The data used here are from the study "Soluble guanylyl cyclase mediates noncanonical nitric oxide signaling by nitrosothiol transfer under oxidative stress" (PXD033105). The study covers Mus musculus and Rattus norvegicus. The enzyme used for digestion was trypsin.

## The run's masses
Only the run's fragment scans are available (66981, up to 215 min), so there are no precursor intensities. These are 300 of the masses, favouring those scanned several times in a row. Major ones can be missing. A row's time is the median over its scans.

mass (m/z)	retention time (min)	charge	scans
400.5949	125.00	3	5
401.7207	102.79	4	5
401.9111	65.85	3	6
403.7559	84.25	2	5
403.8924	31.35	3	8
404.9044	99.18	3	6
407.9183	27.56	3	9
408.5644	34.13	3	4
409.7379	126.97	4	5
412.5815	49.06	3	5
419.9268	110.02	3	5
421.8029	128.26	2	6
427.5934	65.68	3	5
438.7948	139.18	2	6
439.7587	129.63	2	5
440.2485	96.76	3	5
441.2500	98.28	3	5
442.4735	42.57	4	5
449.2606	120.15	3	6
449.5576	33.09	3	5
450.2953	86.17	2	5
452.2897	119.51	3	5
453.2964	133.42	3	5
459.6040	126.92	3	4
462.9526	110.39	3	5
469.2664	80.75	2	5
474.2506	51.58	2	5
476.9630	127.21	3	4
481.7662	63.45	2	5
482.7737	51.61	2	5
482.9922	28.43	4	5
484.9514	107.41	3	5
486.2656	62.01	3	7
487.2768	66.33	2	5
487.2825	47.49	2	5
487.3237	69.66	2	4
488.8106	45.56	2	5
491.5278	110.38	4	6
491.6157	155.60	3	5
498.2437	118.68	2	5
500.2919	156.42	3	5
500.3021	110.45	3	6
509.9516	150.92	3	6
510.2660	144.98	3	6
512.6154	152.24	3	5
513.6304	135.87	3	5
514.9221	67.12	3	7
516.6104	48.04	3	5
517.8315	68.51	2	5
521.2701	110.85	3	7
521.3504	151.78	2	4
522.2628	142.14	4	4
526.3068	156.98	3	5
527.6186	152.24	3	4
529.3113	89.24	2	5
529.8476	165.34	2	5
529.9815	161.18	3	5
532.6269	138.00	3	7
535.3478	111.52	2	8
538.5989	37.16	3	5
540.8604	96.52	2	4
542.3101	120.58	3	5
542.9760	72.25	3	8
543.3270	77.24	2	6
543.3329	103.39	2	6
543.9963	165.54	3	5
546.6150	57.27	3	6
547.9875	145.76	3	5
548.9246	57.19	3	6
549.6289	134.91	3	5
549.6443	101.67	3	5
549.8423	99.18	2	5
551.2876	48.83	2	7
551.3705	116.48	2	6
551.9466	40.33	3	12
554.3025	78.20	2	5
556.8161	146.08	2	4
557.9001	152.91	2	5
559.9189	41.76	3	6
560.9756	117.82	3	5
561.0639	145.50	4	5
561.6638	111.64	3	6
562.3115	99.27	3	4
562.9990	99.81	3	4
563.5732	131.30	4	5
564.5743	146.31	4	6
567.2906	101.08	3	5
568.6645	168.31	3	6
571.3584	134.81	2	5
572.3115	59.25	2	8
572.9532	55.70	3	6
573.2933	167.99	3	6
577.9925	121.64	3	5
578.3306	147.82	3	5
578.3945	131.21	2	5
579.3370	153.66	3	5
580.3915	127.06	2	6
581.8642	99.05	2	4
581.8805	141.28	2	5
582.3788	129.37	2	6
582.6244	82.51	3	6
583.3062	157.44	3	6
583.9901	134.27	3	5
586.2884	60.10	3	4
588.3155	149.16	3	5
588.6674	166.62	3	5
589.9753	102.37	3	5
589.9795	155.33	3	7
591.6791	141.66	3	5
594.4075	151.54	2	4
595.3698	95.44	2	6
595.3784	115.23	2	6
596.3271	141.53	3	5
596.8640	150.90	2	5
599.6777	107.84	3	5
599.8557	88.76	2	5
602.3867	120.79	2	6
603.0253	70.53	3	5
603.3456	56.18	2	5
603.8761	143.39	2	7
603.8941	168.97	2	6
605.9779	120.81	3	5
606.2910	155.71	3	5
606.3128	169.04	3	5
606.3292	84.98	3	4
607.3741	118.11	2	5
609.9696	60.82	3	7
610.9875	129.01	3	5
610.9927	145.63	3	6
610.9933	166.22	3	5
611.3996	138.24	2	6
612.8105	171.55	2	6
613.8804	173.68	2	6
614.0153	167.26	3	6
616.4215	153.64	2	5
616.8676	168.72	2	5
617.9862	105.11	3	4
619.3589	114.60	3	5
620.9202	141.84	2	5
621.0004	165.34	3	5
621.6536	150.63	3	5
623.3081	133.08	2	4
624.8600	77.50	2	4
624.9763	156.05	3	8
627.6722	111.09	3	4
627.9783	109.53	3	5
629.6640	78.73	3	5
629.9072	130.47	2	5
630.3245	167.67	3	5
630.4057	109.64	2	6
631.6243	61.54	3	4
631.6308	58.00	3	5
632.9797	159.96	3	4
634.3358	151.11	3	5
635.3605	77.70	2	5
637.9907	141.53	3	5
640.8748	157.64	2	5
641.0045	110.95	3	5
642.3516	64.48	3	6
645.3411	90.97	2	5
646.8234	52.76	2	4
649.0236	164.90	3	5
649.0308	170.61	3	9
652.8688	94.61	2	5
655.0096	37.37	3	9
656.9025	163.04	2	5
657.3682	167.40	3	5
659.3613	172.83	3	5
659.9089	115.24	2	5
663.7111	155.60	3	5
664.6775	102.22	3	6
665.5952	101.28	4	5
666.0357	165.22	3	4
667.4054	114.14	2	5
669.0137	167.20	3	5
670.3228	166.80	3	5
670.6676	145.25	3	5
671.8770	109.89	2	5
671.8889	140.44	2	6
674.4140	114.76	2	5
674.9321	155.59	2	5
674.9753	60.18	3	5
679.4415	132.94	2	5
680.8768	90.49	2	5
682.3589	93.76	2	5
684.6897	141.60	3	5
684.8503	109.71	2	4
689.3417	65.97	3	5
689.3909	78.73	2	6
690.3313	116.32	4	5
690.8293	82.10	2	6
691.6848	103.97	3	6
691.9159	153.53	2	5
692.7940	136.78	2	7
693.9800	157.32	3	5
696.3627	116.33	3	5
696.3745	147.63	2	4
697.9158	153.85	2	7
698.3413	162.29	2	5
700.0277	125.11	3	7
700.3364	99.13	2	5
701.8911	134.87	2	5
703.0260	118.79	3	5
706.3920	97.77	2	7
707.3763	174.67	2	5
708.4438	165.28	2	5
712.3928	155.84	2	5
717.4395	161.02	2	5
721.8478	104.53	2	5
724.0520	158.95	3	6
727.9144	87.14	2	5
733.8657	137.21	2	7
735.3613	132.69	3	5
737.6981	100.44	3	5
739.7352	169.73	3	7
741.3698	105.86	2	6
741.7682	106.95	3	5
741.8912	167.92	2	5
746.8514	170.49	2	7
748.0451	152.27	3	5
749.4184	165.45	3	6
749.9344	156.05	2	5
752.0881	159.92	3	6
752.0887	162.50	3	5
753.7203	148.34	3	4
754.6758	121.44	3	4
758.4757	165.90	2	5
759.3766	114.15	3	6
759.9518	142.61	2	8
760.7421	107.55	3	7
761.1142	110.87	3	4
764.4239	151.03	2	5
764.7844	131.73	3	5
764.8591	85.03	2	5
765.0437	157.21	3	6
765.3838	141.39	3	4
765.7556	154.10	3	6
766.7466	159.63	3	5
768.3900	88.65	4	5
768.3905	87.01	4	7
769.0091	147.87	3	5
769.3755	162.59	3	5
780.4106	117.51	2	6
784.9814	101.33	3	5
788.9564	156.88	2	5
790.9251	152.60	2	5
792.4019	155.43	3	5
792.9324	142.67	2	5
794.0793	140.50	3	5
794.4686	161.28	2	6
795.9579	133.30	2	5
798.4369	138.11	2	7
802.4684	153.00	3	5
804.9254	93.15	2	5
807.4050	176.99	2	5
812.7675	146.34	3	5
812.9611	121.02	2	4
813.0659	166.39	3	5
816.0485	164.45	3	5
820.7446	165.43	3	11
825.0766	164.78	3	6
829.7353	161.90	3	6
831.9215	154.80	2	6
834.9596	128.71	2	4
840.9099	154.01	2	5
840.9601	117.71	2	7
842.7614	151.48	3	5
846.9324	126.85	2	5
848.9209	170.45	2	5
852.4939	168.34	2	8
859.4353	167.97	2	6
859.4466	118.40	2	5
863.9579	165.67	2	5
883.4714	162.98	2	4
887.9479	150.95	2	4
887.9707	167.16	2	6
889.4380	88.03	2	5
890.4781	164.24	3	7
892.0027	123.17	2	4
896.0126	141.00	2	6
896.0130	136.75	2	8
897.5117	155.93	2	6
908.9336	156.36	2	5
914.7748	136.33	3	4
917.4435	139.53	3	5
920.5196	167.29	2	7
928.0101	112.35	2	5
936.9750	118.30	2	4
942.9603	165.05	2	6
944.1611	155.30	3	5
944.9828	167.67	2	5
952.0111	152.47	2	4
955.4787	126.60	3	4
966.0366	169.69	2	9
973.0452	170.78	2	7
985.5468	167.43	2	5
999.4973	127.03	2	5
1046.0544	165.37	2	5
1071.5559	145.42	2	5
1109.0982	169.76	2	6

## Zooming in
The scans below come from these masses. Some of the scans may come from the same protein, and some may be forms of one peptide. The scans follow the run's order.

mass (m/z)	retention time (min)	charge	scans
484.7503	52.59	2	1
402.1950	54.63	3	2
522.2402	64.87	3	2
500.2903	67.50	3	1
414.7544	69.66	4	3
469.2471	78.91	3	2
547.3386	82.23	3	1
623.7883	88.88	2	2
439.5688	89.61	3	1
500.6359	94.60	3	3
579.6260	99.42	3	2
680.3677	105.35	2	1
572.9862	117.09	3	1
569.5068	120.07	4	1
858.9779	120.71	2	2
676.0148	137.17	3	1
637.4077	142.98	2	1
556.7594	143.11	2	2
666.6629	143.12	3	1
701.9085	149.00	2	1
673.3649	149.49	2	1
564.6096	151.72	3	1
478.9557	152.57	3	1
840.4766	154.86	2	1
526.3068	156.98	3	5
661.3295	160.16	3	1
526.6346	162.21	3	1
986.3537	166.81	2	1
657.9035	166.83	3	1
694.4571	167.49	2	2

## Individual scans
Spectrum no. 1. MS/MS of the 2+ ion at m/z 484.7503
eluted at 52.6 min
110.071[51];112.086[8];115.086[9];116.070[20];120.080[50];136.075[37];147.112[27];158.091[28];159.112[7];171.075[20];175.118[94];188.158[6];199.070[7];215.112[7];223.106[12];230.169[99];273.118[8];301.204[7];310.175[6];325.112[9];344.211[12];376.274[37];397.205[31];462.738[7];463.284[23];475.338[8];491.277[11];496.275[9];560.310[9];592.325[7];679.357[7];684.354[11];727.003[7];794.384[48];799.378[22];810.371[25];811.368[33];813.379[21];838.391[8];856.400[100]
What each peak is: 175.118: y1 +R, 344.211: b2 +[TMT6plex]-GG, 491.277: b3 +F, 592.325: b4 +T, 679.357: b5 +S, 794.384: b6 +D, 158.091: y1-NH3, 273.118: y2-NH3, 463.284: a3, 112.086: imm(R-NH3), 120.080: imm(F), 230.169: whole tag
Ranking:
  [TMT6plex]-GGFTSDR: 0.95
Source protein: CCHC-type zinc finger nucleic acid binding protein (Cnbp, P62634, Rattus norvegicus)

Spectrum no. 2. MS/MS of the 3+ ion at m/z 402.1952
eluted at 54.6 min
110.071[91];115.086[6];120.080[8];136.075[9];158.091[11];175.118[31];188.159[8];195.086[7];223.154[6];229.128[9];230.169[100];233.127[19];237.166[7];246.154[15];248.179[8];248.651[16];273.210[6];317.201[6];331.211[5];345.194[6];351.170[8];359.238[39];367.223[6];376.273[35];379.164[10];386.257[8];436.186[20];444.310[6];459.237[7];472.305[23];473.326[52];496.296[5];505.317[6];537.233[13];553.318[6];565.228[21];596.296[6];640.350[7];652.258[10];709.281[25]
What each peak is: 175.118: y1 +R, 246.154: y2 +A, 359.238: y3 +L, 496.296: y4 +H, 248.651: y4++, 553.318: y5 +G, 640.350: y6 +S, 379.164: b1 +[TMT6plex]-C[Methylthio], 436.186: b2 +G, 565.228: b3 +E, 652.258: b4 +S, 709.281: b5 +G, 158.091: y1-NH3, 229.128: y2-NH3, 351.170: a1, 537.233: a3, 195.086: int. GH, 110.071: imm(H), 230.169: whole tag
Ranking:
  [TMT6plex]-C[Methylthio]GESGHLAR: 0.99
Source protein: CCHC-type zinc finger nucleic acid binding protein (Cnbp, P62634, Rattus norvegicus)

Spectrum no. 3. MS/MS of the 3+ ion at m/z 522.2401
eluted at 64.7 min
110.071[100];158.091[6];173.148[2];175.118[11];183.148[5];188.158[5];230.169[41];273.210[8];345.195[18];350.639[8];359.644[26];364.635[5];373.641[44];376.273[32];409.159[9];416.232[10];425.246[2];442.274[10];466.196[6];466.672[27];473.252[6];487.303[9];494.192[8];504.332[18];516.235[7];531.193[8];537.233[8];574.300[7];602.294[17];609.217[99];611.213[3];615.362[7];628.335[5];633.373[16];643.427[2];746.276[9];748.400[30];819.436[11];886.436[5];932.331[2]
What each peak is: 376.273: y1 +K[TMT6plex], 504.332: y2 +Q, 633.373: y3 +E, 748.400: y4 +D, 819.436: y5 +A, 345.195: b1 +[TMT6plex]-D, 494.192: b2 +C[Methylthio], 609.217: b3 +D, 746.276: b4 +H, 373.641: b4++, 409.159: b5++ +A, 932.331: b6 +D, 466.672: b6++, 531.193: b7++ +E, 487.303: y2-NH3, 615.362: y3-H2O, 364.635: b4-H2O++, 466.196: a2, 516.235: prec-H2O+++, 110.071: imm(H), 230.169: whole tag
Ranking:
  [TMT6plex]-DC[Methylthio]DHADEQK[TMT6plex]: 0.99
Source protein: CCHC-type zinc finger nucleic acid binding protein (Cnbp, P62634, Rattus norvegicus)

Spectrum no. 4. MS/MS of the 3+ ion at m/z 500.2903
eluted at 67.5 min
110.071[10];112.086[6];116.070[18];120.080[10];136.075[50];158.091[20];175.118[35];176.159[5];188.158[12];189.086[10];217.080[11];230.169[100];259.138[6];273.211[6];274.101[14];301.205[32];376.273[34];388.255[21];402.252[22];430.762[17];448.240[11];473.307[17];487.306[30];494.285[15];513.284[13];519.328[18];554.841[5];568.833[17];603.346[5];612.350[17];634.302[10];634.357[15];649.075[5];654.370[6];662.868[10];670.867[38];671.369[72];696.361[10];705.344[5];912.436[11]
What each peak is: 175.118: y1 +R, 696.361: y6, 912.436: y8 +SE, 402.252: b3++ +[TMT6plex]-K[TMT6plex]SE, 430.762: b4++ +G, 487.306: b5++ +L, 568.833: b6++ +Y, 612.350: b7++ +S, 662.868: b8++ +T, 158.091: y1-NH3, 259.138: y2-NH3, 603.346: b7-H2O++, 494.285: prec-H2O+++, 274.101: int. SEG, 112.086: imm(R-NH3), 136.075: imm(Y), 230.169: whole tag
Ranking:
  [TMT6plex]-K[TMT6plex]SEGLYSTR: 0.99
Source protein: Cytosolic phospholipase A2 (Pla2g4a, P50393, Rattus norvegicus)

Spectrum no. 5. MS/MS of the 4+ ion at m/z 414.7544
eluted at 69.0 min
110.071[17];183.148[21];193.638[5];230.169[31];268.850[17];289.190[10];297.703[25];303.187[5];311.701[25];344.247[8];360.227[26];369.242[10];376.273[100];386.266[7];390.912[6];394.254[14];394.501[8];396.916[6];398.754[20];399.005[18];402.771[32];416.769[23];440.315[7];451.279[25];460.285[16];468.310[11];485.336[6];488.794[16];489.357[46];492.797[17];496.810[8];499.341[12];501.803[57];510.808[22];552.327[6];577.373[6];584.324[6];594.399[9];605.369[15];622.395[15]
What each peak is: 376.273: y1 +K[TMT6plex], 489.357: y2 +I, 386.266: b1 +[TMT6plex]-R, 193.638: b1++, 485.336: b2 +V, 622.395: b3 +H, 311.701: b3++, 360.227: b4++ +P, 416.769: b5++ +I, 460.285: b6++ +S, 510.808: b7++ +T, 584.324: b8++ +M[Oxidation], 468.310: b2-NH3, 605.369: b3-NH3, 303.187: b3-NH3++, 451.279: b6-H2O++, 501.803: b7-H2O++, 594.399: a3, 398.754: prec-CH4SO++++, 110.071: imm(H), 230.169: whole tag, 399.005: prec-CH4SO++++ isotope
Ranking:
  [TMT6plex]-RVHPISTM[Oxidation]IK[TMT6plex]: 0.99
Source protein: L-lactate dehydrogenase A chain (Ldha, P04642, Rattus norvegicus)

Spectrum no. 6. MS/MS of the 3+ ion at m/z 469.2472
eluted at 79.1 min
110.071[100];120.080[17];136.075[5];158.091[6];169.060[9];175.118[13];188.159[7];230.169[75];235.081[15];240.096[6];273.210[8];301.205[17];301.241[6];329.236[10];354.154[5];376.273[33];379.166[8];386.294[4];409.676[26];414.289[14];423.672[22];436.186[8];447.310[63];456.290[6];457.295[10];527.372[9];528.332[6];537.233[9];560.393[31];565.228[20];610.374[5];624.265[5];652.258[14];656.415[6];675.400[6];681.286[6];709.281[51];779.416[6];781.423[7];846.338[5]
What each peak is: 376.273: y1 +K[TMT6plex], 447.310: y2 +A, 560.393: y3 +L, 379.166: b1 +[TMT6plex]-C[Methylthio], 436.186: b2 +G, 565.228: b3 +E, 652.258: b4 +S, 709.281: b5 +G, 846.338: b6 +H, 423.672: b6++, 537.233: a3, 624.265: a4, 681.286: a5, 110.071: imm(H), 230.169: whole tag
Ranking:
  [TMT6plex]-C[Methylthio]GESGHLAK[TMT6plex]: 0.99
Source protein: CCHC-type zinc finger nucleic acid binding protein (Cnbp, P62634, Rattus norvegicus)

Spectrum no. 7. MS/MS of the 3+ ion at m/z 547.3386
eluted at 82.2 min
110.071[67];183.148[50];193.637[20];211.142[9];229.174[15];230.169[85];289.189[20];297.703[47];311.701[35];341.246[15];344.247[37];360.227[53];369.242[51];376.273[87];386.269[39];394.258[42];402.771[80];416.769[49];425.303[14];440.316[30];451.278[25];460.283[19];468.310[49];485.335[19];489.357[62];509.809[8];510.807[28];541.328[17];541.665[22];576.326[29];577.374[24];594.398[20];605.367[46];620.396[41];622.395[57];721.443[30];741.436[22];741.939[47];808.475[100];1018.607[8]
Against scan 5, the neutral mass is about 15.99 Da lighter. Shared peaks include scan 5's b3, b3++, b4++, b5++, b6++, b7++, y1 and y2. Moved by the same mass, divided by the ion's charge: that scan's b8++ to 576.326.
What each peak is: 376.273: y1 +K[TMT6plex], 489.357: y2 +I, 620.396: y3 +M, 721.443: y4 +T, 808.475: y5 +S, 1018.607: y7 +PI, 509.809: y7++, 386.269: b1 +[TMT6plex]-R, 193.637: b1++, 485.335: b2 +V, 622.395: b3 +H, 311.701: b3++, 360.227: b4++ +P, 416.769: b5++ +I, 460.283: b6++ +S, 510.807: b7++ +T, 576.326: b8++ +M, 468.310: b2-NH3, 605.367: b3-NH3, 451.278: b6-H2O++, 594.398: a3, 541.328: prec-H2O+++, 541.665: prec-NH3+++, 183.148: int. PI-CO, 211.142: int. PI, 110.071: imm(H), 230.169: whole tag
Ranking:
  [TMT6plex]-RVHPISTMIK[TMT6plex]: 0.99
Source protein: L-lactate dehydrogenase A chain (Ldha, P04642, Rattus norvegicus)

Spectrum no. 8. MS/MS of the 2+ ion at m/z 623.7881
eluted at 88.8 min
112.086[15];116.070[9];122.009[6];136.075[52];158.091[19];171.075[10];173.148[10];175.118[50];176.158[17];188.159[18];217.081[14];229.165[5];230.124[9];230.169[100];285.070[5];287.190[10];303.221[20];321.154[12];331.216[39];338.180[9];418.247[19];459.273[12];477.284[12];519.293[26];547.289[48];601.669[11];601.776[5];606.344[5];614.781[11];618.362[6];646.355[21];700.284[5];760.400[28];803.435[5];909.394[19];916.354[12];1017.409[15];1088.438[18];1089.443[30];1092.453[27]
What each peak is: 175.118: y1 +R, 338.180: y2 +Y, 700.284: y5 +VNC[Methylthio], 916.354: y7 +SE, 331.216: b1 +[TMT6plex]-T, 418.247: b2 +S, 547.289: b3 +E, 646.355: b4 +V, 760.400: b5 +N, 909.394: b6 +C[Methylthio], 158.091: y1-NH3, 321.154: y2-NH3, 303.221: a1, 519.293: a3, 618.362: a4, 614.781: prec-H2O++, 217.081: int. SE, 112.086: imm(R-NH3), 136.075: imm(Y), 230.169: whole tag
Ranking:
  [TMT6plex]-TSEVNC[Methylthio]YR: 0.99
Source protein: CCHC-type zinc finger nucleic acid binding protein (Cnbp, P62634, Rattus norvegicus)

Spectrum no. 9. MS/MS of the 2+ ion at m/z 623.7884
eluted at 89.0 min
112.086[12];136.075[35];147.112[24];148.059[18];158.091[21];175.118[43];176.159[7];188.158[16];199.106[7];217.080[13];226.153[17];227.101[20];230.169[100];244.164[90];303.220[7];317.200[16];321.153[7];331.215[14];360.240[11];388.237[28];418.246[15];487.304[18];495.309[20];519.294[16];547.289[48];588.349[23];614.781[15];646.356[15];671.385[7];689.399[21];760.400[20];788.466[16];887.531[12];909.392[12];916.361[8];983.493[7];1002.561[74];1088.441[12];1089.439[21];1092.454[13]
The same precursor as scan 8 and at about the same time. Shared peaks include scan 8's b1, b2, b3, b4, b5, b6, y1 and y7.
What each peak is: 175.118: y1 +R, 916.361: y7, 331.215: b1 +[TMT6plex]-T, 418.246: b2 +S, 547.289: b3 +E, 646.356: b4 +V, 760.400: b5 +N, 909.392: b6 +C[Methylthio], 158.091: y1-NH3, 321.153: y2-NH3, 303.220: a1, 519.294: a3, 614.781: prec-H2O++, 112.086: imm(R-NH3), 136.075: imm(Y), 230.169: whole tag
Ranking:
  [TMT6plex]-TSEVNC[Methylthio]YR: 0.99
Source protein: CCHC-type zinc finger nucleic acid binding protein (Cnbp, P62634, Rattus norvegicus)

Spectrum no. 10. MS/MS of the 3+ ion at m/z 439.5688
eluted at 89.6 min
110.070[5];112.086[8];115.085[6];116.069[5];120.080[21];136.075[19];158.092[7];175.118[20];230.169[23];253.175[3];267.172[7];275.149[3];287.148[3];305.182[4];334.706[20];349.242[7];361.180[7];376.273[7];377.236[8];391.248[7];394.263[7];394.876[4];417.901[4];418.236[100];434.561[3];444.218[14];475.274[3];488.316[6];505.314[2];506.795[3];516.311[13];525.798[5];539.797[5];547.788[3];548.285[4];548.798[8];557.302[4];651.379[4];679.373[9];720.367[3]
What each peak is: 175.118: y1 +R, 361.180: y3 +GE, 377.236: b1 +[TMT6plex]-F, 267.172: b2++ +R, 158.092: y1-NH3, 444.218: y4-CH4SO, 557.302: y5-CH4SO, 720.367: y6-CH4SO, 516.311: b2-NH3, 679.373: b3-NH3, 349.242: a1, 418.236: prec-CH4SO+++, 112.086: imm(R-NH3), 120.080: imm(F), 136.075: imm(Y), 230.169: whole tag
Ranking:
  [TMT6plex]-FRYLM[Oxidation]GER: 0.98
Source protein: L-lactate dehydrogenase A chain (Ldha, P04642, Rattus norvegicus)

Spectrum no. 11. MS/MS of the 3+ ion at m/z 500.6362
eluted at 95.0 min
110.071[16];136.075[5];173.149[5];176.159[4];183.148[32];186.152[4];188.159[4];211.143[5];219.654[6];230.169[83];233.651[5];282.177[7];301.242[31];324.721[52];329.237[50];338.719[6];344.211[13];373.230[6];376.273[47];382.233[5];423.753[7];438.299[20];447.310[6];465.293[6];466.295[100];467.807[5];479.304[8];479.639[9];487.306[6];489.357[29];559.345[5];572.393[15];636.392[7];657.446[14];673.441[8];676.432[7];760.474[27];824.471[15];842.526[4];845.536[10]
Against scan 5, the neutral mass is about 156.10 Da lighter. Recurring here: scan 5's y1 and y2. Moved by the same mass, divided by the ion's charge: that scan's b2 to 329.237 (b1 here), b3 to 466.295 (b2 here), b3++ to 233.651 (b2++ here), b4++ to 282.177 (b3++ here), b5++ to 338.719 (b4++ here).
What each peak is: 376.273: y1 +K[TMT6plex], 489.357: y2 +I, 636.392: y3 +M[Oxidation], 824.471: y5 +ST, 329.237: b1 +[TMT6plex]-V, 466.295: b2 +H, 233.651: b2++, 282.177: b3++ +P, 676.432: b4 +I, 338.719: b4++, 382.233: b5++ +S, 572.393: y3-CH4SO, 673.441: y4-CH4SO, 760.474: y5-CH4SO, 373.230: b5-H2O++, 423.753: b6-H2O++, 301.242: a1, 438.299: a2, 479.304: prec-CH4SO+++, 183.148: int. PI-CO, 211.143: int. PI, 110.071: imm(H), 230.169: whole tag, 479.639: prec-CH4SO+++ isotope
Ranking:
  [TMT6plex]-VHPISTM[Oxidation]IK[TMT6plex]: 0.99
Source protein: L-lactate dehydrogenase A chain (Ldha, P04642, Rattus norvegicus)

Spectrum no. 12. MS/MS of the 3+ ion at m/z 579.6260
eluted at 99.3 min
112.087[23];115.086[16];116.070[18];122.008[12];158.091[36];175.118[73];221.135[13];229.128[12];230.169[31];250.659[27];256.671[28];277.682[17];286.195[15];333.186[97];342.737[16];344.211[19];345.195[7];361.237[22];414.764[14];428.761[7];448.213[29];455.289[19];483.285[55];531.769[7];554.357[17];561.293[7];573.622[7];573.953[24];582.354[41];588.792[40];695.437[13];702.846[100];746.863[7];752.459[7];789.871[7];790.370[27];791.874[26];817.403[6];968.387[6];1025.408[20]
What each peak is: 175.118: y1 +R, 333.186: y3 +SA, 448.213: y4 +D, 561.293: y5 +L, 968.387: y9, 1025.408: y10 +G, 344.211: b1 +[TMT6plex]-N, 250.659: b2++ +R, 428.761: b6++, 531.769: b8++ +GC[Methylthio], 588.792: b9++ +N, 702.846: b11++ +LD, 158.091: y1-NH3, 229.128: y2-NH3, 483.285: b2-NH3, 582.354: b3-NH3, 695.437: b4-NH3, 752.459: b5-NH3, 573.622: prec-H2O+++, 573.953: prec-NH3+++, 112.087: imm(R-NH3), 230.169: whole tag
Ranking:
  [TMT6plex]-NRVIGSGC[Methylthio]NLDSAR: 0.99
Source protein: L-lactate dehydrogenase A chain (Ldha, P04642, Rattus norvegicus)

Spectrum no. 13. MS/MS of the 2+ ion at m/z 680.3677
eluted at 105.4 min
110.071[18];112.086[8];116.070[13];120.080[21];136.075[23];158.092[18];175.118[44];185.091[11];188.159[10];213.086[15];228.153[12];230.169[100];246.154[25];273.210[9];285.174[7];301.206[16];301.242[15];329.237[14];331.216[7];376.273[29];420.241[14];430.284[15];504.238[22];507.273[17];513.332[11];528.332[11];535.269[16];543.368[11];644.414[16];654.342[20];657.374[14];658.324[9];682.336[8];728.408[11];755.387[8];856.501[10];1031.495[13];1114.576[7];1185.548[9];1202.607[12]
What each peak is: 175.118: y1 +R, 246.154: y2 +A, 504.238: y4 +EE, 1031.495: y9, 329.237: b1 +[TMT6plex]-V, 430.284: b2 +T, 543.368: b3 +L, 644.414: b4 +T, 856.501: b6 +PD, 1114.576: b8 +EE, 158.092: y1-NH3, 301.242: a1, 112.086: imm(R-NH3), 230.169: whole tag
Ranking:
  [TMT6plex]-VTLTPDEEAR: 0.99
Source protein: L-lactate dehydrogenase A chain (Ldha, P04642, Rattus norvegicus)

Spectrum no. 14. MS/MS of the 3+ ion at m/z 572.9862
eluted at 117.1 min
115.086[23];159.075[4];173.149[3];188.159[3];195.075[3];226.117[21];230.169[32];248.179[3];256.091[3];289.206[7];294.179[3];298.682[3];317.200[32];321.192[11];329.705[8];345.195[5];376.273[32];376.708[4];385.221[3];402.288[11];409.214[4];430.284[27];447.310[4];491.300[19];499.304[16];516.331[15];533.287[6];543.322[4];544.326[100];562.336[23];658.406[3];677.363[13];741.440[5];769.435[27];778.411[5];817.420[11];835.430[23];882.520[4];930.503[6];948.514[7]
What each peak is: 376.273: y1 +K[TMT6plex], 491.300: y2 +D, 562.336: y3 +A, 677.363: y4 +D, 778.411: y5 +T, 835.430: y6 +G, 948.514: y7 +L, 317.200: b1 +[TMT6plex]-S, 430.284: b2 +L, 544.326: b3 +N, 769.435: b5 +PQ, 882.520: b6 +L, 817.420: y6-H2O, 409.214: y6-H2O++, 930.503: y7-H2O, 289.206: a1, 402.288: a2, 516.331: a3, 741.440: a5, 159.075: int. GT, 226.117: int. PQ, 230.169: whole tag
Ranking:
  [TMT6plex]-SLNPQLGTDADK[TMT6plex]: 0.99
Source protein: L-lactate dehydrogenase A chain (Ldha, P04642, Rattus norvegicus)

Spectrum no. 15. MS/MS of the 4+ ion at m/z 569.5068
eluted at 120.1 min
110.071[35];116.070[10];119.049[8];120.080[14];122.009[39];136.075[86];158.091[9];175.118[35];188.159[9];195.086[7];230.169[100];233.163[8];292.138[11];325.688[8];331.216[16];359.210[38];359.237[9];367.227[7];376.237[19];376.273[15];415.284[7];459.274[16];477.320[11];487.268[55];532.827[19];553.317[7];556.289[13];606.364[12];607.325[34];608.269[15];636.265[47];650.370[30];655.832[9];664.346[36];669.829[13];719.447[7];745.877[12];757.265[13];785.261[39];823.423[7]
What each peak is: 175.118: y1 +R, 359.237: y3 +LA, 553.317: y5 +GH, 650.370: y6 +P, 325.688: y6++, 532.827: y8++ +GK[TMT6plex], 607.325: y9++ +C[Methylthio], 664.346: y10++ +N, 745.877: y11++ +Y, 359.210: b1 +[TMT6plex]-E, 487.268: b2 +Q, 636.265: b3 +C[Methylthio], 785.261: b4 +C[Methylthio], 158.091: y1-NH3, 655.832: y10-NH3++, 331.216: a1, 459.274: a2, 608.269: a3, 757.265: a4, 195.086: int. GH, 292.138: int. PGH, 415.284: int. GK[TMT6plex], 110.071: imm(H), 136.075: imm(Y), 230.169: whole tag
Ranking:
  [TMT6plex]-EQC[Methylthio]C[Methylthio]YNC[Methylthio]GK[TMT6plex]PGHLAR: 0.99
Source protein: CCHC-type zinc finger nucleic acid binding protein (Cnbp, P62634, Rattus norvegicus)

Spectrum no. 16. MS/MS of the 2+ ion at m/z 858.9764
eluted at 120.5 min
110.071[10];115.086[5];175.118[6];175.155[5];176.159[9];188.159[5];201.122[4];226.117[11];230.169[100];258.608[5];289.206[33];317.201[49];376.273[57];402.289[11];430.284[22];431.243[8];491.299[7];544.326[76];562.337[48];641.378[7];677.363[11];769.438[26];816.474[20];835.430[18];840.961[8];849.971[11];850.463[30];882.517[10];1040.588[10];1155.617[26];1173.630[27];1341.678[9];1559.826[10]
Same neutral mass as scan 14, at another charge, but 3 min later. The peaks in common include that scan's b3, b5, b6, y1, y2, y3, y4 and y6.
What each peak is: 376.273: y1 +K[TMT6plex], 491.299: y2 +D, 562.337: y3 +A, 677.363: y4 +D, 835.430: y6 +GT, 1173.630: y9 +PQL, 317.201: b1 +[TMT6plex]-S, 430.284: b2 +L, 544.326: b3 +N, 641.378: b4 +P, 769.438: b5 +Q, 882.517: b6 +L, 1040.588: b8 +GT, 1155.617: b9 +D, 1341.678: b11 +AD, 289.206: a1, 402.289: a2, 849.971: prec-H2O++, 850.463: prec-NH3++, 226.117: int. PQ, 230.169: whole tag
Ranking:
  [TMT6plex]-SLNPQLGTDADK[TMT6plex]: 0.99
Source protein: L-lactate dehydrogenase A chain (Ldha, P04642, Rattus norvegicus)

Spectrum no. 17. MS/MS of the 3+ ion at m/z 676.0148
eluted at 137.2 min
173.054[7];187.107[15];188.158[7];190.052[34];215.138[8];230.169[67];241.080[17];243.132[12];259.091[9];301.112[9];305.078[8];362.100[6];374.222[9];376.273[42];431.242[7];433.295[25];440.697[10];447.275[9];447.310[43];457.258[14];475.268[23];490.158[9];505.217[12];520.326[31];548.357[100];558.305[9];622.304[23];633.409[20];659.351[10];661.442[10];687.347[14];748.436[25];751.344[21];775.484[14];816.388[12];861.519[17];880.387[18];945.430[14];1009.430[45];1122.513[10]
What each peak is: 376.273: y1 +K[TMT6plex], 447.310: y2 +A, 548.357: y3 +T, 661.442: y4 +I, 775.484: y5 +N, 374.222: b2 +[TMT6plex]-GS, 475.268: b3 +T, 622.304: b4 +M[Oxidation], 751.344: b5 +E, 880.387: b6 +E, 1009.430: b7 +E, 1122.513: b8 +L, 457.258: b3-H2O, 558.305: b4-CH4SO, 687.347: b5-CH4SO, 816.388: b6-CH4SO, 945.430: b7-CH4SO, 447.275: a3, 215.138: int. IT, 241.080: int. EE-H2O, 243.132: int. EL, 259.091: int. EE, 230.169: whole tag
Ranking:
  [TMT6plex]-GSTM[Oxidation]EEELENITAK[TMT6plex]: 0.99
Source protein: Cytosolic phospholipase A2 (Pla2g4a, P50393, Rattus norvegicus)

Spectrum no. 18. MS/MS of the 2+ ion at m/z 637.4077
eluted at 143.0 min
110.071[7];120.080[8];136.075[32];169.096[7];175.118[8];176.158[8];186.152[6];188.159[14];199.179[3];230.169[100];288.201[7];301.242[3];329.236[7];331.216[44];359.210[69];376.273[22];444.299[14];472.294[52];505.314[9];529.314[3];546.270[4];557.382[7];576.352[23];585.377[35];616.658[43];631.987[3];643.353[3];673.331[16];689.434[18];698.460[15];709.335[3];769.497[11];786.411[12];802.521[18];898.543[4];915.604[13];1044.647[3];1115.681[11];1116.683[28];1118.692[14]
What each peak is: 376.273: y1 +K[TMT6plex], 505.314: y2 +E, 576.352: y3 +A, 689.434: y4 +L, 802.521: y5 +L, 915.604: y6 +L, 359.210: b1 +[TMT6plex]-E, 472.294: b2 +L, 585.377: b3 +L, 698.460: b4 +L, 769.497: b5 +A, 898.543: b6 +E, 331.216: a1, 444.299: a2, 557.382: a3, 230.169: whole tag
Ranking:
  [TMT6plex]-ELLLAEK[TMT6plex]: 0.98
Source protein: Cytosolic phospholipase A2 (Pla2g4a, P50393, Rattus norvegicus) (or a close relative)

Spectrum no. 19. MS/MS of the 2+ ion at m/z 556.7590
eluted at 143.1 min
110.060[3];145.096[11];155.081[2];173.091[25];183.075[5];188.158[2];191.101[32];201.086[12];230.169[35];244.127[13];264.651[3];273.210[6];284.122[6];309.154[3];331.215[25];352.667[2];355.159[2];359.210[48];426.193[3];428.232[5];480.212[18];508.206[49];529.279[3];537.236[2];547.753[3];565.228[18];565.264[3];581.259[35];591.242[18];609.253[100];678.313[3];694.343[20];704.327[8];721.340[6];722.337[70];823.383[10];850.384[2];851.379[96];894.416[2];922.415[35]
What each peak is: 191.101: y2 +TA, 359.210: b1 +[TMT6plex]-E, 508.206: b2 +C[Methylthio], 609.253: b3 +T, 722.337: b4 +I, 851.379: b5 +E, 922.415: b6 +A, 173.091: y2-H2O, 244.127: y3-H2O, 591.242: b3-H2O, 704.327: b4-H2O, 331.215: a1, 480.212: a2, 581.259: a3, 694.343: a4, 823.383: a5, 894.416: a6, 547.753: prec-H2O++, 183.075: int. EA-H2O, 201.086: int. EA, 230.169: whole tag
Ranking:
  [TMT6plex]-EC[Methylthio]TIEATA: 0.99
Source protein: CCHC-type zinc finger nucleic acid binding protein (Cnbp, P62634, Rattus norvegicus)

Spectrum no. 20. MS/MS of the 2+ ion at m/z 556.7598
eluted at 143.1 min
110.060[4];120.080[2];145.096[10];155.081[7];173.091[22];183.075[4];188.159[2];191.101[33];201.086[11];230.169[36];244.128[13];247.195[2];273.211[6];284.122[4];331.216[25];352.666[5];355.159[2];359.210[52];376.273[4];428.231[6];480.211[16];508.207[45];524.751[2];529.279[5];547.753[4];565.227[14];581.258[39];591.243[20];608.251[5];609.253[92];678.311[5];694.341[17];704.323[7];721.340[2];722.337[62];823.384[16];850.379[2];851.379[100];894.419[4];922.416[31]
Same precursor as scan 19 and at about the same time. Shared peaks include that scan's b1, b2, b3, b4, b5, b6 and y2.
What each peak is: 191.101: y2 +TA, 359.210: b1 +[TMT6plex]-E, 508.207: b2 +C[Methylthio], 609.253: b3 +T, 722.337: b4 +I, 851.379: b5 +E, 922.416: b6 +A, 173.091: y2-H2O, 244.128: y3-H2O, 591.243: b3-H2O, 704.323: b4-H2O, 331.216: a1, 480.211: a2, 581.258: a3, 694.341: a4, 823.384: a5, 894.419: a6, 547.753: prec-H2O++, 183.075: int. EA-H2O, 201.086: int. EA, 230.169: whole tag
Ranking:
  [TMT6plex]-EC[Methylthio]TIEATA: 0.99
Source protein: CCHC-type zinc finger nucleic acid binding protein (Cnbp, P62634, Rattus norvegicus)

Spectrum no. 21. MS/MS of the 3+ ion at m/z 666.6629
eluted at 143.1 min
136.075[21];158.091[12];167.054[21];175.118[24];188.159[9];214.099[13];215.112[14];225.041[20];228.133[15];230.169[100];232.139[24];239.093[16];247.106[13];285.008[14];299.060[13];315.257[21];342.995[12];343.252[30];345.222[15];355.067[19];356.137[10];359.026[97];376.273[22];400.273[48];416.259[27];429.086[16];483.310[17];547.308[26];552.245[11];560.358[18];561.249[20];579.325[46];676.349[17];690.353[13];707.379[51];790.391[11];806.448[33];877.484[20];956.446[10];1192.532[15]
What each peak is: 175.118: y1 +R, 232.139: y2 +G, 345.222: y3 +I, 416.259: y4 +A, 579.325: y5 +Y, 707.379: y6 +Q, 806.448: y7 +V, 877.484: y8 +A, 343.252: b1 +[TMT6plex]-L, 400.273: b2 +G, 547.308: b3 +M[Oxidation], 676.349: b4 +E, 790.391: b5 +N, 1192.532: b9, 158.091: y1-NH3, 215.112: y2-NH3, 690.353: y6-NH3, 483.310: b3-CH4SO, 956.446: b7-CH4SO, 315.257: a1, 228.133: int. VQ, 136.075: imm(Y), 230.169: whole tag
Ranking:
  [TMT6plex]-LGM[Oxidation]ENDDTAVQYAIGR: 0.99
Source protein: Cleavage stimulation factor subunit 1 (Cstf1, Q5BJQ6, Rattus norvegicus)

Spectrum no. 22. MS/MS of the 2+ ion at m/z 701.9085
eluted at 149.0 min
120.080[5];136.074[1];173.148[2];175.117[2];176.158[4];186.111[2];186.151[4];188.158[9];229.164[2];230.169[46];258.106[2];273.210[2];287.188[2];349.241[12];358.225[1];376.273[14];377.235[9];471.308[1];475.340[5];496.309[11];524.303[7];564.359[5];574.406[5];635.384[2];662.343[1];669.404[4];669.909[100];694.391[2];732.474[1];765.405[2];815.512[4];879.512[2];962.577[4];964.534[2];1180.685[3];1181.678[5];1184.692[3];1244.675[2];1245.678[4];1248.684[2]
What each peak is: 376.273: y1 +K[TMT6plex], 475.340: y2 +V, 574.406: y3 +V, 732.474: y5 +GT, 879.512: y6 +M[Oxidation], 377.235: b1 +[TMT6plex]-F, 524.303: b2 +F, 358.225: y5-NH3++, 815.512: y6-CH4SO, 962.577: y7-CH4SO, 765.405: b5-CH4SO, 349.241: a1, 496.309: a2, 669.909: prec-CH4SO++, 120.080: imm(F), 230.169: whole tag
Ranking:
  [TMT6plex]-FFM[Oxidation]GTVVK[TMT6plex]: 0.99
Source protein: Cytosolic phospholipase A2 (Pla2g4a, P50393, Rattus norvegicus)

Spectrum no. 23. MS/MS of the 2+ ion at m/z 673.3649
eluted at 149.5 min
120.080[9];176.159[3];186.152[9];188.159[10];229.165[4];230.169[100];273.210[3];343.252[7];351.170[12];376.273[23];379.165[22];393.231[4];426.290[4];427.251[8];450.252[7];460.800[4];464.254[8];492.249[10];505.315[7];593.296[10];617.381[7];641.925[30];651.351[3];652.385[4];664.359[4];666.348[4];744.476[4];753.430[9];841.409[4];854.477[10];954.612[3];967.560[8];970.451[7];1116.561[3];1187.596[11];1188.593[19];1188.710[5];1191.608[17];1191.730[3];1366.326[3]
What each peak is: 376.273: y1 +K[TMT6plex], 505.315: y2 +E, 652.385: y3 +F, 753.430: y4 +T, 854.477: y5 +T, 967.560: y6 +I, 379.165: b1 +[TMT6plex]-C[Methylthio], 492.249: b2 +I, 593.296: b3 +T, 841.409: b5 +TF, 970.451: b6 +E, 351.170: a1, 464.254: a2, 664.359: prec-H2O++, 120.080: imm(F), 230.169: whole tag
Ranking:
  [TMT6plex]-C[Methylthio]ITTFEK[TMT6plex]: 0.99
Source protein: Cleavage stimulation factor subunit 1 (Cstf1, Q5BJQ6, Rattus norvegicus)

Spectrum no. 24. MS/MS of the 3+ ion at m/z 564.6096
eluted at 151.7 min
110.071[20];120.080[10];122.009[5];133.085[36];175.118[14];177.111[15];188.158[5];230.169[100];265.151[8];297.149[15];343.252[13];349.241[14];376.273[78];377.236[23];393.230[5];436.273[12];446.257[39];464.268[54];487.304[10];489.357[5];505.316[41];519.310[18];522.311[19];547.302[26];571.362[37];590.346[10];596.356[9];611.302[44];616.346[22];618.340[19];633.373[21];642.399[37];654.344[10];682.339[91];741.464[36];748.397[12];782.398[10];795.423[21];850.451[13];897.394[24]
What each peak is: 376.273: y1 +K[TMT6plex], 505.316: y2 +E, 633.373: y3 +Q, 748.397: y4 +D, 897.394: y5 +C[Methylthio], 377.236: b1 +[TMT6plex]-F, 464.268: b2 +S, 611.302: b3 +M[Oxidation], 682.339: b4 +A, 795.423: b5 +L, 487.304: y2-H2O, 616.346: y3-NH3, 446.257: b2-H2O, 547.302: b3-CH4SO, 618.340: b4-CH4SO, 349.241: a1, 436.273: a2, 654.344: a4, 120.080: imm(F), 230.169: whole tag
Ranking:
  [TMT6plex]-FSM[Oxidation]ALC[Methylthio]DQEK[TMT6plex]: 0.99
Source protein: Cytosolic phospholipase A2 (Pla2g4a, P50393, Rattus norvegicus)

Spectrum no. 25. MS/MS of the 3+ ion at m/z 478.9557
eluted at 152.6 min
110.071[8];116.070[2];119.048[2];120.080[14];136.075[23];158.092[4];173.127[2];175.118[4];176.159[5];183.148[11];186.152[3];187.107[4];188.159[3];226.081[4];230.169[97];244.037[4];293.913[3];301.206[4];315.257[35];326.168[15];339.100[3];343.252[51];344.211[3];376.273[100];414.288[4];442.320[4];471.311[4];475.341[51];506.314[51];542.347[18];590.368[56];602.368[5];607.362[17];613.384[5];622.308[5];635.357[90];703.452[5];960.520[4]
What each peak is: 376.273: y1 +K[TMT6plex], 475.341: y2 +V, 590.368: y3 +D, 703.452: y4 +L, 343.252: b1 +[TMT6plex]-I, 506.314: b2 +Y, 635.357: b3 +E, 960.520: b6 +PLD, 315.257: a1, 607.362: a3, 326.168: int. PLD, 136.075: imm(Y), 230.169: whole tag
Ranking:
  [TMT6plex]-IYEPLDVK[TMT6plex]: 0.99
Source protein: Cytosolic phospholipase A2 (Pla2g4a, P50393, Rattus norvegicus)

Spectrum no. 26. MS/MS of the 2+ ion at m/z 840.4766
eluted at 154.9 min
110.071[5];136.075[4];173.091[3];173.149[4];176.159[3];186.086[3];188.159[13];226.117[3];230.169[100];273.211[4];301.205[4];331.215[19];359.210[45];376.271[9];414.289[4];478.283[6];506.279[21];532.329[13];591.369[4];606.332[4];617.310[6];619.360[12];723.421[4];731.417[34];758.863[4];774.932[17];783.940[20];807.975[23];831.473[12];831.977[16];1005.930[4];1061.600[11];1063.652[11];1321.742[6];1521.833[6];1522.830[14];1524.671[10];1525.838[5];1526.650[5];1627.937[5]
What each peak is: 617.310: y6, 1061.600: y8 +SK[TMT6plex], 1321.742: y10 +FL, 359.210: b1 +[TMT6plex]-E, 506.279: b2 +F, 619.360: b3 +L, 1063.652: b5 +SK[TMT6plex], 532.329: b5++, 731.417: b9++, 774.932: b10++ +S, 331.215: a1, 478.283: a2, 591.369: a3, 831.473: prec-H2O++, 173.091: int. TA, 230.169: whole tag, 831.977: prec-H2O++ isotope
Ranking:
  [TMT6plex]-EFLSK[TMT6plex]PTAESI: 0.55
Source protein: Cytosolic phospholipase A2 (Pla2g4a, P50393, Rattus norvegicus), if the peptide is right

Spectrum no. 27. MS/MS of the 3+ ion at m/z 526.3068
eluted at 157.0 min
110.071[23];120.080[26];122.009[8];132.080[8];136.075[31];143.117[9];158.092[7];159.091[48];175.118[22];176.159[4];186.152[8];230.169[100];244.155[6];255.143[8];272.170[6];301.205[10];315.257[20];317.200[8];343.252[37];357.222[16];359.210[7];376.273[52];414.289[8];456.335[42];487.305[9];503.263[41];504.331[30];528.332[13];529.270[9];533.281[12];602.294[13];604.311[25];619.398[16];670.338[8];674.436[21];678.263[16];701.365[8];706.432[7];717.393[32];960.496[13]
What each peak is: 376.273: y1 +K[TMT6plex], 504.331: y2 +Q, 674.436: y4 +GI, 487.305: y6++ +LW, 317.200: b1 +[TMT6plex]-S, 503.263: b3 +AD, 604.311: b4 +T, 717.393: b5 +L, 960.496: b7 +WG, 244.155: y2-NH3++, 159.091: imm(W), 230.169: whole tag
Ranking:
  [TMT6plex]-SADTLWGIQK[TMT6plex]: 0.99
Source protein: L-lactate dehydrogenase A chain (Ldha, P04642, Rattus norvegicus)

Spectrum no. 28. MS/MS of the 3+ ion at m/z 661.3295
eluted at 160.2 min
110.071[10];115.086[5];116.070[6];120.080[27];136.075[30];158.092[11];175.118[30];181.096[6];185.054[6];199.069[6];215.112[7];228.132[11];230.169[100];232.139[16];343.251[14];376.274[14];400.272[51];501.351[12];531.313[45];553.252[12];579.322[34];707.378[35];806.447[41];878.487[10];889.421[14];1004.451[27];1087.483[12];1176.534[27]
Compared with scan 21, this peptide measures about 16.00 Da lighter. Shared peaks include that scan's b1, b2, y1, y2, y5, y6 and y7. Moved by the same mass: scan 21's b3 to 531.313, b9 to 1176.534.
What each peak is: 175.118: y1 +R, 232.139: y2 +G, 579.322: y5 +YAI, 707.378: y6 +Q, 806.447: y7 +V, 343.251: b1 +[TMT6plex]-L, 400.272: b2 +G, 531.313: b3 +M, 889.421: b6 +END, 1004.451: b7 +D, 1176.534: b9 +TA, 158.092: y1-NH3, 215.112: y2-NH3, 1087.483: b8-H2O, 228.132: int. VQ, 136.075: imm(Y), 230.169: whole tag
Ranking:
  [TMT6plex]-LGMENDDTAVQYAIGR: 0.99
Source protein: Cleavage stimulation factor subunit 1 (Cstf1, Q5BJQ6, Rattus norvegicus)

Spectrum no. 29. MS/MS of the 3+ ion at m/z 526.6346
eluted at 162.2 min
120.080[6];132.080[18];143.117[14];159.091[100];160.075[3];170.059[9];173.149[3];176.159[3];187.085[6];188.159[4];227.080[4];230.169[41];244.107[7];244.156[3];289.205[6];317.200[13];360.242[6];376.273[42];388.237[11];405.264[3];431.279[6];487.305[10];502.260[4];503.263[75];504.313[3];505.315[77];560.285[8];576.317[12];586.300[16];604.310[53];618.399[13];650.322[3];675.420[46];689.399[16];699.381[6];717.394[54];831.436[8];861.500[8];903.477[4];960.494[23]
Compared with scan 27, this peptide measures about 0.98 Da heavier. Shared peaks include that scan's b1, b3, b4, b5, b7 and y1. Moved by the same mass: that scan's y2 to 505.315, y4 to 675.420.
What each peak is: 376.273: y1 +K[TMT6plex], 505.315: y2 +Q[Deamidated], 618.399: y3 +I, 675.420: y4 +G, 861.500: y5 +W, 317.200: b1 +[TMT6plex]-S, 388.237: b2 +A, 503.263: b3 +D, 604.310: b4 +T, 717.394: b5 +L, 903.477: b6 +W, 960.494: b7 +G, 487.305: y2-H2O, 586.300: b4-H2O, 699.381: b5-H2O, 289.205: a1, 360.242: a2, 576.317: a4, 689.399: a5, 244.107: int. WG, 159.091: imm(W), 230.169: whole tag
Ranking:
  [TMT6plex]-SADTLWGIQ[Deamidated]K[TMT6plex]: 0.99
Source protein: L-lactate dehydrogenase A chain (Ldha, P04642, Rattus norvegicus)

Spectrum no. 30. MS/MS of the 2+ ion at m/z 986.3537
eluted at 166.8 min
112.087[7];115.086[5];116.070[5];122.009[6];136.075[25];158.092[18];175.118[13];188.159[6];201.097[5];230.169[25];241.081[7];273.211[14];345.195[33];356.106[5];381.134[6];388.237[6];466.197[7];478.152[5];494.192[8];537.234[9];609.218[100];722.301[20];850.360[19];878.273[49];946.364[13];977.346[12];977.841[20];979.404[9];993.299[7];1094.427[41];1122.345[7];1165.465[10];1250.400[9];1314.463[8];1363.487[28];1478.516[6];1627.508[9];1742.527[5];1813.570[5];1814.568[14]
What each peak is: 175.118: y1 +R, 381.134: y3 +C[Methylthio]G, 878.273: y7, 993.299: y8 +D, 1122.345: y9 +E, 1250.400: y10 +Q, 1363.487: y11 +L, 1478.516: y12 +D, 1627.508: y13 +C[Methylthio], 345.195: b1 +[TMT6plex]-D, 494.192: b2 +C[Methylthio], 609.218: b3 +D, 722.301: b4 +L, 850.360: b5 +Q, 979.404: b6 +E, 1094.427: b7 +D, 1165.465: b8 +A, 1314.463: b9 +C[Methylthio], 158.092: y1-NH3, 478.152: y4-NH3, 466.197: a2, 977.346: prec-H2O++, 977.841: prec-NH3++, 112.087: imm(R-NH3), 136.075: imm(Y), 230.169: whole tag
Ranking:
  [TMT6plex]-DC[Methylthio]DLQEDAC[Methylthio]YNC[Methylthio]GR: 0.99
Source protein: CCHC-type zinc finger nucleic acid binding protein (Cnbp, P62634, Rattus norvegicus)

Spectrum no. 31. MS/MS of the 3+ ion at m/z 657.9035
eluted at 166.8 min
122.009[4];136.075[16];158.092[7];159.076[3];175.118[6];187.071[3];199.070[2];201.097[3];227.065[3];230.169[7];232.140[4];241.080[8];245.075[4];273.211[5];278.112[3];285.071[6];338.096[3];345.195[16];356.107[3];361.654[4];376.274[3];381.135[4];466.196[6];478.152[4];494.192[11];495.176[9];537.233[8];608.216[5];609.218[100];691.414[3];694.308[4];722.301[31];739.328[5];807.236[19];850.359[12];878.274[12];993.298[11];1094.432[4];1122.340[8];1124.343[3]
Same neutral mass as scan 30, in a different charge state and at about the same time. The peaks in common include that scan's b4, b5, b7, y1, y3, y7, y8 and y9.
What each peak is: 175.118: y1 +R, 232.140: y2 +G, 381.135: y3 +C[Methylthio], 495.176: y4 +N, 807.236: y6 +C[Methylthio]Y, 878.274: y7 +A, 993.298: y8 +D, 1122.340: y9 +E, 345.195: b1 +[TMT6plex]-D, 494.192: b2 +C[Methylthio], 609.218: b3 +D, 722.301: b4 +L, 850.359: b5 +Q, 1094.432: b7 +ED, 158.092: y1-NH3, 478.152: y4-NH3, 466.196: a2, 694.308: a4, 159.076: int. DA-CO, 187.071: int. DA, 227.065: int. ED-H2O, 245.075: int. ED, 278.112: int. YN, 136.075: imm(Y), 230.169: whole tag
Ranking:
  [TMT6plex]-DC[Methylthio]DLQEDAC[Methylthio]YNC[Methylthio]GR: 0.99
Source protein: CCHC-type zinc finger nucleic acid binding protein (Cnbp, P62634, Rattus norvegicus)

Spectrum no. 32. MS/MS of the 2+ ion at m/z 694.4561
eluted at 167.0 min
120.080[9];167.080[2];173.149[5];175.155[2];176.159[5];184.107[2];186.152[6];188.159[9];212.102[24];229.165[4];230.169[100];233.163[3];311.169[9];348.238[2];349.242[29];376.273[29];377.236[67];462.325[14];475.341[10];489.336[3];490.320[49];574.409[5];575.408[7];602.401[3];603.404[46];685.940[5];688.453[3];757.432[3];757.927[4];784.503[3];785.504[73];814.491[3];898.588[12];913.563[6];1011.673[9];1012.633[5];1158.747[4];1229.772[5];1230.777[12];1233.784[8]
What each peak is: 376.273: y1 +K[TMT6plex], 475.341: y2 +V, 574.409: y3 +V, 688.453: y4 +N, 785.504: y5 +P, 898.588: y6 +I, 1011.673: y7 +I, 377.236: b1 +[TMT6plex]-F, 490.320: b2 +I, 603.404: b3 +I, 814.491: b5 +PN, 913.563: b6 +V, 1012.633: b7 +V, 349.242: a1, 462.325: a2, 575.408: a3, 685.940: prec-NH3++, 184.107: int. PN-CO, 212.102: int. PN, 311.169: int. PNV, 120.080: imm(F), 230.169: whole tag
Ranking:
  [TMT6plex]-FIIPNVVK[TMT6plex]: 0.99
Source protein: L-lactate dehydrogenase A chain (Ldha, P04642, Rattus norvegicus)

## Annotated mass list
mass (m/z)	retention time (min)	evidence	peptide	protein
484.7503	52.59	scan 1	[TMT6plex]-GGFTSDR	Cnbp
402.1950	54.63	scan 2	[TMT6plex]-C[Methylthio]GESGHLAR	Cnbp
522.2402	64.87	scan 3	[TMT6plex]-DC[Methylthio]DHADEQK[TMT6plex]	Cnbp
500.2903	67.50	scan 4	[TMT6plex]-K[TMT6plex]SEGLYSTR	Pla2g4a
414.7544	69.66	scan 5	[TMT6plex]-RVHPISTM[Oxidation]IK[TMT6plex]	Ldha
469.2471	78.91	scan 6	[TMT6plex]-C[Methylthio]GESGHLAK[TMT6plex]	Cnbp
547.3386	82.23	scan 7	[TMT6plex]-RVHPISTMIK[TMT6plex]	Ldha
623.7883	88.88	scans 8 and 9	[TMT6plex]-TSEVNC[Methylthio]YR	Cnbp
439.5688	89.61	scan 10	[TMT6plex]-FRYLM[Oxidation]GER	Ldha
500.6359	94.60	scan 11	[TMT6plex]-VHPISTM[Oxidation]IK[TMT6plex]	Ldha
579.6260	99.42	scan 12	[TMT6plex]-NRVIGSGC[Methylthio]NLDSAR	Ldha
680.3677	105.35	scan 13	[TMT6plex]-VTLTPDEEAR	Ldha
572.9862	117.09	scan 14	[TMT6plex]-SLNPQLGTDADK[TMT6plex]	Ldha
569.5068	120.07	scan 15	[TMT6plex]-EQC[Methylthio]C[Methylthio]YNC[Methylthio]GK[TMT6plex]PGHLAR	Cnbp
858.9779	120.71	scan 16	[TMT6plex]-SLNPQLGTDADK[TMT6plex]	Ldha
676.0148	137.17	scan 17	[TMT6plex]-GSTM[Oxidation]EEELENITAK[TMT6plex]	Pla2g4a
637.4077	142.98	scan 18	[TMT6plex]-ELLLAEK[TMT6plex]	Pla2g4a (or a close relative)
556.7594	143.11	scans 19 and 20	[TMT6plex]-EC[Methylthio]TIEATA	Cnbp
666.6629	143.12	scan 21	[TMT6plex]-LGM[Oxidation]ENDDTAVQYAIGR	Cstf1
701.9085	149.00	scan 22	[TMT6plex]-FFM[Oxidation]GTVVK[TMT6plex]	Pla2g4a
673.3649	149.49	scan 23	[TMT6plex]-C[Methylthio]ITTFEK[TMT6plex]	Cstf1
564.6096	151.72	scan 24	[TMT6plex]-FSM[Oxidation]ALC[Methylthio]DQEK[TMT6plex]	Pla2g4a
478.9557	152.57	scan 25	[TMT6plex]-IYEPLDVK[TMT6plex]	Pla2g4a
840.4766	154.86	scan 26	[TMT6plex]-EFLSK[TMT6plex]PTAESI (uncertain)	Pla2g4a, if the peptide is right
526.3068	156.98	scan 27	[TMT6plex]-SADTLWGIQK[TMT6plex]	Ldha
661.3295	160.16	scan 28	[TMT6plex]-LGMENDDTAVQYAIGR	Cstf1
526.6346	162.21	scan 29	[TMT6plex]-SADTLWGIQ[Deamidated]K[TMT6plex]	Ldha
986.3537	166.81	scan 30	[TMT6plex]-DC[Methylthio]DLQEDAC[Methylthio]YNC[Methylthio]GR	Cnbp
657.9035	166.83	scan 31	[TMT6plex]-DC[Methylthio]DLQEDAC[Methylthio]YNC[Methylthio]GR	Cnbp
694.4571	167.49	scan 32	[TMT6plex]-FIIPNVVK[TMT6plex]	Ldha

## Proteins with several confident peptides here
- Scans 1, 2, 3, 6, 8, 9, 15, 19, 20, 30 and 31: 8 peptides of CCHC-type zinc finger nucleic acid binding protein (Cnbp, P62634, Rattus norvegicus). These scans cover residues 35-41, 57-79, 95-118 and 153-177 of its 177 residues.
- Scans 4, 17, 18, 22, 24 and 25: 6 peptides of Cytosolic phospholipase A2 (Pla2g4a, P50393, Rattus norvegicus). These scans cover residues 146-155, 177-185, 372-379, 414-427, 534-541 and 589-595 of its 752 residues. 1 of the peptides could also come from a close relative. Scan 26 may belong here too.
- Scans 5, 7, 10, 11, 12, 13, 14, 16, 27, 29 and 32: 8 peptides of L-lactate dehydrogenase A chain (Ldha, P04642, Rattus norvegicus). These scans cover residues 119-126, 156-177, 213-224, 269-278, 306-315 and 319-328 of its 332 residues.
- Scans 21, 23 and 28: 2 peptides of Cleavage stimulation factor subunit 1 (Cstf1, Q5BJQ6, Rattus norvegicus). These scans cover residues 56-71 and 296-302 of its 431 residues.